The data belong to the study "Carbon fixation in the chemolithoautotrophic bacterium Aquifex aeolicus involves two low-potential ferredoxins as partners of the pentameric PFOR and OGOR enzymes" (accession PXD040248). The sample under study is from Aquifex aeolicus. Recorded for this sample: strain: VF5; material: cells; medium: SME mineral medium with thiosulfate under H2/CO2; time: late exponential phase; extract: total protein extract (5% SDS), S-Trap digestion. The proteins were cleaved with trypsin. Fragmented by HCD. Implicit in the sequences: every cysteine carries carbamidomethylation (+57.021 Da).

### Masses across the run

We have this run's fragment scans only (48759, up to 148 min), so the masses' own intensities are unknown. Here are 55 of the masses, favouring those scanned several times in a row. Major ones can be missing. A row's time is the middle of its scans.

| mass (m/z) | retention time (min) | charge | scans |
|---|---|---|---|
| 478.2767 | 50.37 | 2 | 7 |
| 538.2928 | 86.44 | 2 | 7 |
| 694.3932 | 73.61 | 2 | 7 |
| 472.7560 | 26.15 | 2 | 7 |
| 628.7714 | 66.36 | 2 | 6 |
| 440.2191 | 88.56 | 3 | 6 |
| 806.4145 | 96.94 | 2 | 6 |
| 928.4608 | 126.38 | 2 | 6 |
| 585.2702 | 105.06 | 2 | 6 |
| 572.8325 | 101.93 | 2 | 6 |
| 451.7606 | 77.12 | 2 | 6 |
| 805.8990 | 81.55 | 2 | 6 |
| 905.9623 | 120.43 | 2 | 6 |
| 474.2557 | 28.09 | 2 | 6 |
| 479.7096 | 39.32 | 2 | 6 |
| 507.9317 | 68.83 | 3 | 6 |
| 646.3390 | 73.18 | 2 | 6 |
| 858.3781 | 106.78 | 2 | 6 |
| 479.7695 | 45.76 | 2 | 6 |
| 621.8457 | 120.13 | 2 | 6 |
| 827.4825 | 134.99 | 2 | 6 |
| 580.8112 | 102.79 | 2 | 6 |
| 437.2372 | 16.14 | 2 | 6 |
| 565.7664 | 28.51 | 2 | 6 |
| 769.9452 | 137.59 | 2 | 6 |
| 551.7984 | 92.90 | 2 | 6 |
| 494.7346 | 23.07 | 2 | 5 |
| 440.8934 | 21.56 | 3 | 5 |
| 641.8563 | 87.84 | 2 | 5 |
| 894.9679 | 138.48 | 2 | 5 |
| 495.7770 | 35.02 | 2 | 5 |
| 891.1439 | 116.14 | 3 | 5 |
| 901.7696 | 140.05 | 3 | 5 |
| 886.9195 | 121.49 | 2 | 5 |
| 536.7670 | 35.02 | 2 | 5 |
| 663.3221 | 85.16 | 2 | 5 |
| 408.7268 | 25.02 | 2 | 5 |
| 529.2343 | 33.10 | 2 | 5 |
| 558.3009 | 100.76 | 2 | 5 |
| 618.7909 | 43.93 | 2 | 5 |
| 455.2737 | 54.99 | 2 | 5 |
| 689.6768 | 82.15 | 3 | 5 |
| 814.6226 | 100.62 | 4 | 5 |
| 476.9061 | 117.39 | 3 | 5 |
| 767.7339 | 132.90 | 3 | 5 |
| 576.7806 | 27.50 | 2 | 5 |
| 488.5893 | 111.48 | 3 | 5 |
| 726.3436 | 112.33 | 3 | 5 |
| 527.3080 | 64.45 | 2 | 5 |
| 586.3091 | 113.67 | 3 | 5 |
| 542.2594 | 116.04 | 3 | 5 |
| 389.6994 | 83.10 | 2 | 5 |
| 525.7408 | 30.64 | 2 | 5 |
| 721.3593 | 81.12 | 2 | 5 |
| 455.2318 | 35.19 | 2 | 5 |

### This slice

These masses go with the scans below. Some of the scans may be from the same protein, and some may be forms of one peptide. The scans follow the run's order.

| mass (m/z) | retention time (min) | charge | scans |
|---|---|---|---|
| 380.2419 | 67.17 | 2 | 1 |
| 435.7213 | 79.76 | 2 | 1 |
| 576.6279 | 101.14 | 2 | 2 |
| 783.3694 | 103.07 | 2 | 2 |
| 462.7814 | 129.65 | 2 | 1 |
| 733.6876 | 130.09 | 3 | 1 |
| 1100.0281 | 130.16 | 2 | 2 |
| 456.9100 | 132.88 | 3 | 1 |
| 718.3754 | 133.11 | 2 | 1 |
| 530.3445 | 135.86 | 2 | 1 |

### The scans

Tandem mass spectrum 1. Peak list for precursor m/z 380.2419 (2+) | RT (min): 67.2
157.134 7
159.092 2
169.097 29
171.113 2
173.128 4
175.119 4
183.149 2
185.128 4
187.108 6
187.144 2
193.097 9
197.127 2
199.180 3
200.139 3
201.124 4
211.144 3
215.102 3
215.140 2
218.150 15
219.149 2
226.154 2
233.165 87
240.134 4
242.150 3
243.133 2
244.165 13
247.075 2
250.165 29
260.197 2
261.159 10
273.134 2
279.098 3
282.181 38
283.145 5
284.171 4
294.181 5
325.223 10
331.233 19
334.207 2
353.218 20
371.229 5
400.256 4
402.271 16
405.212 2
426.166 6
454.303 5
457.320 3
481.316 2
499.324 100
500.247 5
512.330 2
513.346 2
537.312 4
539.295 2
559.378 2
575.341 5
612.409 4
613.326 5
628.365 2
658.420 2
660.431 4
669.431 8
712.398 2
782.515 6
Assignment: FLPALAK
Confidence in the match: very strong, 99%
Source protein: Dolichol-phosphate mannosyltransferase (dmt, O67737)
Peak annotations: 218.150 [y2 +AK] | 331.233 [y3 +L] | 402.271 [y4 +A] | 499.324 [y5 +P] | 250.165 [y5^2] | 612.409 [y6 +L] | 261.159 [b2 +FL] | 200.139 [y2-H2O] | 201.124 [y2-NH3] | 233.165 [a2] | 157.134 [int. AL-CO] | 169.097 [int. PA] | 183.149 [int. LP-CO] | 185.128 [int. AL] | 211.144 [int. LP] | 282.181 [int. LPA] | 353.218 [int. PALA]

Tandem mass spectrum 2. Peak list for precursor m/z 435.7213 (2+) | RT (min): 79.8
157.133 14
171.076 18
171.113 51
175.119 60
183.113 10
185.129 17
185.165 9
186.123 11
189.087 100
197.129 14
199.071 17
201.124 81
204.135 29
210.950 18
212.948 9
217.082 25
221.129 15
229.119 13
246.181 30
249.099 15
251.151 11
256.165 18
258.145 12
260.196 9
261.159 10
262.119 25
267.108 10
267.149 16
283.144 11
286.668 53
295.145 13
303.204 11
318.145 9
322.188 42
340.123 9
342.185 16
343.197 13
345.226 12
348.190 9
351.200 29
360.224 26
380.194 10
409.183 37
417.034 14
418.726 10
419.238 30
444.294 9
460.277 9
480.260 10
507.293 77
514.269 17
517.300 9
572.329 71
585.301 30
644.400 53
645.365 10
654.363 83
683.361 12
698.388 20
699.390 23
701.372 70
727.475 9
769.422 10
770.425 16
Assignment: DTFFNVK
Confidence in the match: strong, 90%
Source protein: TolC family protein (aq_1332, O67351)
Peak annotations: 246.181 [y2 +VK] | 360.224 [y3 +N] | 507.293 [y4 +F] | 654.363 [y5 +F] | 217.082 [b2 +DT] | 343.197 [y3-NH3] | 199.071 [b2-H2O] | 189.087 [a2]

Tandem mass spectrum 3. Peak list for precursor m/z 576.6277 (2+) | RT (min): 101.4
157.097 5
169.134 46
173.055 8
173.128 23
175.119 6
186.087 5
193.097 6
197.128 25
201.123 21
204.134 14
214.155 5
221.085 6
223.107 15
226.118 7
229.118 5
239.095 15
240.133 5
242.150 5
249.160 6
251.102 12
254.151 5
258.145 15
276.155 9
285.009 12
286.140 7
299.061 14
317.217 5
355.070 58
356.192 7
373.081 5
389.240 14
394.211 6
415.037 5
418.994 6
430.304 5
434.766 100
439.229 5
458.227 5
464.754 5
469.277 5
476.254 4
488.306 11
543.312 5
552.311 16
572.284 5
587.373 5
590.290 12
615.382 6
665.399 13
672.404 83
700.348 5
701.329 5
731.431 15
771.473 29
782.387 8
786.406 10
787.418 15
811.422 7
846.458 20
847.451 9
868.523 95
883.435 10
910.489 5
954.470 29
Assignment: unknown

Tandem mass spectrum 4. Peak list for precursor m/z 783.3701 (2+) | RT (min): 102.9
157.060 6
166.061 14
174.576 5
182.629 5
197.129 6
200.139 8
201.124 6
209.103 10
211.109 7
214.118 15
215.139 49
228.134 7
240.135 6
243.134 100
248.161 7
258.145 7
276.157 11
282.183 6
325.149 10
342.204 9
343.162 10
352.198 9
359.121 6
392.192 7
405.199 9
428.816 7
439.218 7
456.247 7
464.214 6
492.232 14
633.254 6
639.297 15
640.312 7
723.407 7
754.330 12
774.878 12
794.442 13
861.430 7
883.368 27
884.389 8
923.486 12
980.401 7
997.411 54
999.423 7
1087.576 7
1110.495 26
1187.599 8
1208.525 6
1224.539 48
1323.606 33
Assignment: LEVNLNEDFSEEK
Confidence in the match: very strong, 99%
Source protein: TolC family protein (aq_1332, O67351)
Peak annotations: 276.157 [y2 +EK] | 405.199 [y3 +E] | 492.232 [y4 +S] | 639.297 [y5 +F] | 754.330 [y6 +D] | 883.368 [y7 +E] | 997.411 [y8 +N] | 1110.495 [y9 +L] | 1224.539 [y10 +N] | 1323.606 [y11 +V] | 243.134 [b2 +LE] | 342.204 [b3 +V] | 456.247 [b4 +N] | 258.145 [y2-H2O] | 439.218 [b4-NH3] | 215.139 [a2] | 200.139 [int. NL-CO] | 214.118 [int. VN] | 228.134 [int. NL] | 325.149 [int. EVN-H2O] | 343.162 [int. EVN] | 359.121 [int. NED]

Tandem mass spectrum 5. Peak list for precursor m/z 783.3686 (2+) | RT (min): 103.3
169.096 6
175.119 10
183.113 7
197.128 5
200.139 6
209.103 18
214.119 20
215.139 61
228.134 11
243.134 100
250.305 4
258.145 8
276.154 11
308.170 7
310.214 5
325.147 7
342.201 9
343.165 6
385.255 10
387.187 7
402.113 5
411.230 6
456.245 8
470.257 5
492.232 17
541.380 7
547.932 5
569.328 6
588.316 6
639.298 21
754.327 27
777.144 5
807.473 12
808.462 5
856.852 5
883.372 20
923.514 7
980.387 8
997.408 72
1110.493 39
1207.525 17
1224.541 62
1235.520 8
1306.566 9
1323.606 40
Same precursor as scan 4 and at about the same time. The peaks in common include that scan's y4, y5, y6, y7, y8, y9, y10 and y11.
Assignment: LEVNLNEDFSEEK
Confidence in the match: very strong, 99%
Source protein: TolC family protein (aq_1332, O67351)
Peak annotations: 276.154 [y2 +EK] | 492.232 [y4 +SE] | 639.298 [y5 +F] | 754.327 [y6 +D] | 883.372 [y7 +E] | 997.408 [y8 +N] | 1110.493 [y9 +L] | 1224.541 [y10 +N] | 1323.606 [y11 +V] | 243.134 [b2 +LE] | 342.201 [b3 +V] | 456.245 [b4 +N] | 569.328 [b5 +L] | 258.145 [y2-H2O] | 387.187 [y3-H2O] | 980.387 [y8-NH3] | 1207.525 [y10-NH3] | 1306.566 [y11-NH3] | 215.139 [a2] | 200.139 [int. NL-CO] | 214.119 [int. VN] | 228.134 [int. NL]

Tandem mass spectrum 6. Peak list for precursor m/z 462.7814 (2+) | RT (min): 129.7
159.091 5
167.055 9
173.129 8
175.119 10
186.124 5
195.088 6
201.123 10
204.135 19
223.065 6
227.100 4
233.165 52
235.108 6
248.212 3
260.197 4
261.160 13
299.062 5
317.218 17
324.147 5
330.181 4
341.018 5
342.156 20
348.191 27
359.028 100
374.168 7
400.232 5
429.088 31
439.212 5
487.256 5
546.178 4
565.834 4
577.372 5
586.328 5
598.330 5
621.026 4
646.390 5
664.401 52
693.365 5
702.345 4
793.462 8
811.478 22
Assignment: LFSLFLGK
Confidence in the match: very strong, 99%
Source protein: Elongation factor P--(R)-beta-lysine ligase homolog (genX, O66963)
Peak annotations: 204.135 [y2 +GK] | 317.218 [y3 +L] | 577.372 [y5 +LF] | 664.401 [y6 +S] | 811.478 [y7 +F] | 261.160 [b2 +LF] | 348.191 [b3 +S] | 186.124 [y2-H2O] | 646.390 [y6-H2O] | 793.462 [y7-H2O] | 330.181 [b3-H2O] | 233.165 [a2] | 173.129 [int. SL-CO] | 201.123 [int. SL] | 235.108 [int. FS]

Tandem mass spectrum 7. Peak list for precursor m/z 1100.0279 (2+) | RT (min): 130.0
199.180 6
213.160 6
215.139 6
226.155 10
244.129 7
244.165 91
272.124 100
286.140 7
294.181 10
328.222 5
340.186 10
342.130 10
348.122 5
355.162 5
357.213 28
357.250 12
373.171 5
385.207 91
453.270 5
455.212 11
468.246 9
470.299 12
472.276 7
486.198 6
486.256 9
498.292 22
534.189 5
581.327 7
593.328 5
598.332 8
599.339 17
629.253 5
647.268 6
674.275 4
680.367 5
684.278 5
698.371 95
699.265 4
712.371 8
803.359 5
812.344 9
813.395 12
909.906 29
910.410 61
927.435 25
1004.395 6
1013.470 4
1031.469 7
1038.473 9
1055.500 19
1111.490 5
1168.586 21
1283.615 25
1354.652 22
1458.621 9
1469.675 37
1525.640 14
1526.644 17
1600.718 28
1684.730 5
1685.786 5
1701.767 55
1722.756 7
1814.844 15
Assignment: GDVIITMDADLQNDPEDIPK
Confidence in the match: very strong, 99%
Source protein: Dolichol-phosphate mannosyltransferase (dmt, O67737)
Peak annotations: 244.165 [y2 +PK] | 357.250 [y3 +I] | 472.276 [y4 +D] | 698.371 [y6 +PE] | 813.395 [y7 +D] | 927.435 [y8 +N] | 1055.500 [y9 +Q] | 1168.586 [y10 +L] | 1283.615 [y11 +D] | 1354.652 [y12 +A] | 1469.675 [y13 +D] | 1600.718 [y14 +M] | 1701.767 [y15 +T] | 1814.844 [y16 +I] | 272.124 [b3 +GDV] | 385.207 [b4 +I] | 498.292 [b5 +I] | 599.339 [b6 +T] | 1031.469 [b10] | 226.155 [y2-H2O] | 680.367 [y6-H2O] | 910.410 [y8-NH3] | 1038.473 [y9-NH3] | 1684.730 [y15-NH3] | 581.327 [b6-H2O] | 712.371 [b7-H2O] | 244.129 [a3] | 357.213 [a4] | 470.299 [a5] | 213.160 [int. VI] | 215.139 [int. IT] | 328.222 [int. IIT] | 342.130 [int. DPE] | 348.122 [int. TMD] | 455.212 [int. PEDI]

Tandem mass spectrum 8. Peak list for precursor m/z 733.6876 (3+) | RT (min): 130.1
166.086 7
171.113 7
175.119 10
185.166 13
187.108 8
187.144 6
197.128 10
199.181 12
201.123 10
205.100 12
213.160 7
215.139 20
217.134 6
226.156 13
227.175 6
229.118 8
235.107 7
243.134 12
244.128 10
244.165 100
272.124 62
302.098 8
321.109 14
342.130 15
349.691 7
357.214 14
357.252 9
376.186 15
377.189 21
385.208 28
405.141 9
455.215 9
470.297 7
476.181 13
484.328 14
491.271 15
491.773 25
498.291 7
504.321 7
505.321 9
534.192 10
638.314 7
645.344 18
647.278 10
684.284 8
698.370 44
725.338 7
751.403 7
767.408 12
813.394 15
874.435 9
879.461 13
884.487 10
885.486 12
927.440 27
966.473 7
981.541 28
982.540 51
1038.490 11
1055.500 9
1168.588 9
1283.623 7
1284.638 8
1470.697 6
The same neutral mass as scan 7, at another charge and at about the same time. Shared peaks include scan 7's b5, y2, y3, y6, y7, y8, y9 and y10.
Assignment: GDVIITMDADLQNDPEDIPK
Confidence in the match: very strong, 99%
Source protein: Dolichol-phosphate mannosyltransferase (dmt, O67737)
Peak annotations: 244.165 [y2 +PK] | 357.252 [y3 +I] | 698.370 [y6 +PED] | 349.691 [y6^2] | 813.394 [y7 +D] | 927.440 [y8 +N] | 1055.500 [y9 +Q] | 1168.588 [y10 +L] | 272.124 [b3 +GDV] | 385.208 [b4 +I] | 498.291 [b5 +I] | 226.156 [y2-H2O] | 455.215 [y8-H2O^2] | 244.128 [a3] | 357.214 [a4] | 470.297 [a5] | 302.098 [int. DAD] | 342.130 [int. DPE]

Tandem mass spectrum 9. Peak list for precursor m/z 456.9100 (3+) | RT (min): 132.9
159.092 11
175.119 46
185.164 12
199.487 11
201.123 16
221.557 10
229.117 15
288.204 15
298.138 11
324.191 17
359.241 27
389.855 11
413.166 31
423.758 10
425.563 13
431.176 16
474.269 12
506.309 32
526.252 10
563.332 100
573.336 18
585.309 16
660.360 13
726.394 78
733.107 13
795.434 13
Assignment: LDDSLVYGFALR
Confidence in the match: very strong, 99%
Source protein: TolC family protein (aq_1332, O67351)
Peak annotations: 175.119 [y1 +R] | 288.204 [y2 +L] | 359.241 [y3 +A] | 506.309 [y4 +F] | 563.332 [y5 +G] | 726.394 [y6 +Y] | 229.117 [b2 +LD] | 431.176 [b4 +DS] | 413.166 [b4-H2O] | 526.252 [b5-H2O] | 201.123 [a2]

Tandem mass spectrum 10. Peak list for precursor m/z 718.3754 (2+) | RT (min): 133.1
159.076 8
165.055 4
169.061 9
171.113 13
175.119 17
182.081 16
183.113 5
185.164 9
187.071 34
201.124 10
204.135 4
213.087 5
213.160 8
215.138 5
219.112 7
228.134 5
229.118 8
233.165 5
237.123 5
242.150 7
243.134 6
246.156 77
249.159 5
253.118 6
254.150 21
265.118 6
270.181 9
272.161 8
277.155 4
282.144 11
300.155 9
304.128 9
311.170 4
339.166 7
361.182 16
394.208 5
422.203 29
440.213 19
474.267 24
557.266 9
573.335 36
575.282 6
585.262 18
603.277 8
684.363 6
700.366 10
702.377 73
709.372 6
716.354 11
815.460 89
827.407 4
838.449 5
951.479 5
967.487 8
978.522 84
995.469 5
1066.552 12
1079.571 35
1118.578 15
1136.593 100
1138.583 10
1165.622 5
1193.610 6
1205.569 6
Assignment: EGIGTYLEVLDAR
Confidence in the match: very strong, 99%
Source protein: TolC family protein (aq_1332, O67351)
Peak annotations: 175.119 [y1 +R] | 246.156 [y2 +A] | 361.182 [y3 +D] | 474.267 [y4 +L] | 573.335 [y5 +V] | 702.377 [y6 +E] | 815.460 [y7 +L] | 978.522 [y8 +Y] | 1079.571 [y9 +T] | 1136.593 [y10 +G] | 187.071 [b2 +EG] | 300.155 [b3 +I] | 684.363 [y6-H2O] | 1118.578 [y10-H2O] | 169.061 [b2-H2O] | 282.144 [b3-H2O] | 339.166 [b4-H2O] | 440.213 [b5-H2O] | 603.277 [b6-H2O] | 716.354 [b7-H2O] | 159.076 [a2] | 272.161 [a3] | 709.372 [parent-H2O^2] | 171.113 [int. GI] | 185.164 [int. VL-CO] | 201.124 [int. EV-CO] | 213.160 [int. VL] | 215.138 [int. LE-CO] | 228.134 [int. GIG] | 229.118 [int. EV] | 237.123 [int. TY-CO] | 243.134 [int. LE] | 249.159 [int. YL-CO] | 265.118 [int. TY] | 277.155 [int. YL]

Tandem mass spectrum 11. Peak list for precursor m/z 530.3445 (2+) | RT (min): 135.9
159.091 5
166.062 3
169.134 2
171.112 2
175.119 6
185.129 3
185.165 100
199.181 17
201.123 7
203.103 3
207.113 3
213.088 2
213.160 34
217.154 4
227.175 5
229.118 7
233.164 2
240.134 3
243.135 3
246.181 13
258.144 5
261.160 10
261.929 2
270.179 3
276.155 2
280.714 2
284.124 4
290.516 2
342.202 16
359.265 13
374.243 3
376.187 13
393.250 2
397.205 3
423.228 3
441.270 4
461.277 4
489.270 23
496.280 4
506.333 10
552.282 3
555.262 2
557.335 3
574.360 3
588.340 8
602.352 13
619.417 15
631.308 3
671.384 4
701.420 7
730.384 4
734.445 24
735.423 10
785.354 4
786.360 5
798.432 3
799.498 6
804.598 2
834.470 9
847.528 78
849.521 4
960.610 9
Assignment: VILDIFLVK
Confidence in the match: very strong, 99%
Source protein: Dolichol-phosphate mannosyltransferase (dmt, O67737)
Peak annotations: 246.181 [y2 +VK] | 359.265 [y3 +L] | 506.333 [y4 +F] | 619.417 [y5 +I] | 734.445 [y6 +D] | 847.528 [y7 +L] | 960.610 [y8 +I] | 213.160 [b2 +VI] | 441.270 [b4 +LD] | 701.420 [b6 +IF] | 185.165 [a2] | 199.181 [int. IL-CO] | 201.123 [int. LD-CO] | 227.175 [int. IL] | 229.118 [int. LD] | 233.164 [int. IF-CO] | 261.160 [int. IF] | 342.202 [int. ILD] | 374.243 [int. IFL] | 376.187 [int. DIF] | 489.270 [int. LDIF]

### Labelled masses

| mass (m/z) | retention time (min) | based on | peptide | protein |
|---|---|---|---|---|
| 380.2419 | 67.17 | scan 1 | FLPALAK | dmt |
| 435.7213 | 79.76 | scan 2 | DTFFNVK | TolC family protein (O67351) |
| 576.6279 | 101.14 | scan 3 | unlabelled | - |
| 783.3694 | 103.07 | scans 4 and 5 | LEVNLNEDFSEEK | TolC family protein (O67351) |
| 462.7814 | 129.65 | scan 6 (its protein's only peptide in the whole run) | LFSLFLGK | genX (rests on one peptide) |
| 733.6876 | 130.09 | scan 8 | GDVIITMDADLQNDPEDIPK | dmt |
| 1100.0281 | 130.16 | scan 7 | GDVIITMDADLQNDPEDIPK | dmt |
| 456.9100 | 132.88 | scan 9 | LDDSLVYGFALR | TolC family protein (O67351) |
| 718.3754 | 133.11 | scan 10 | EGIGTYLEVLDAR | TolC family protein (O67351) |
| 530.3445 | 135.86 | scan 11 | VILDIFLVK | dmt |

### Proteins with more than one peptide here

- Scans 1, 7, 8 and 11: 3 peptides of Dolichol-phosphate mannosyltransferase (dmt, O67737). These scans cover residues 84-103, 175-181 and 212-220 of its 322 residues.
- Scans 2, 4, 5, 9 and 10: 4 peptides of TolC family protein (aq_1332, O67351). These scans cover residues 71-82, 218-230, 328-334 and 374-386 of its 415 residues.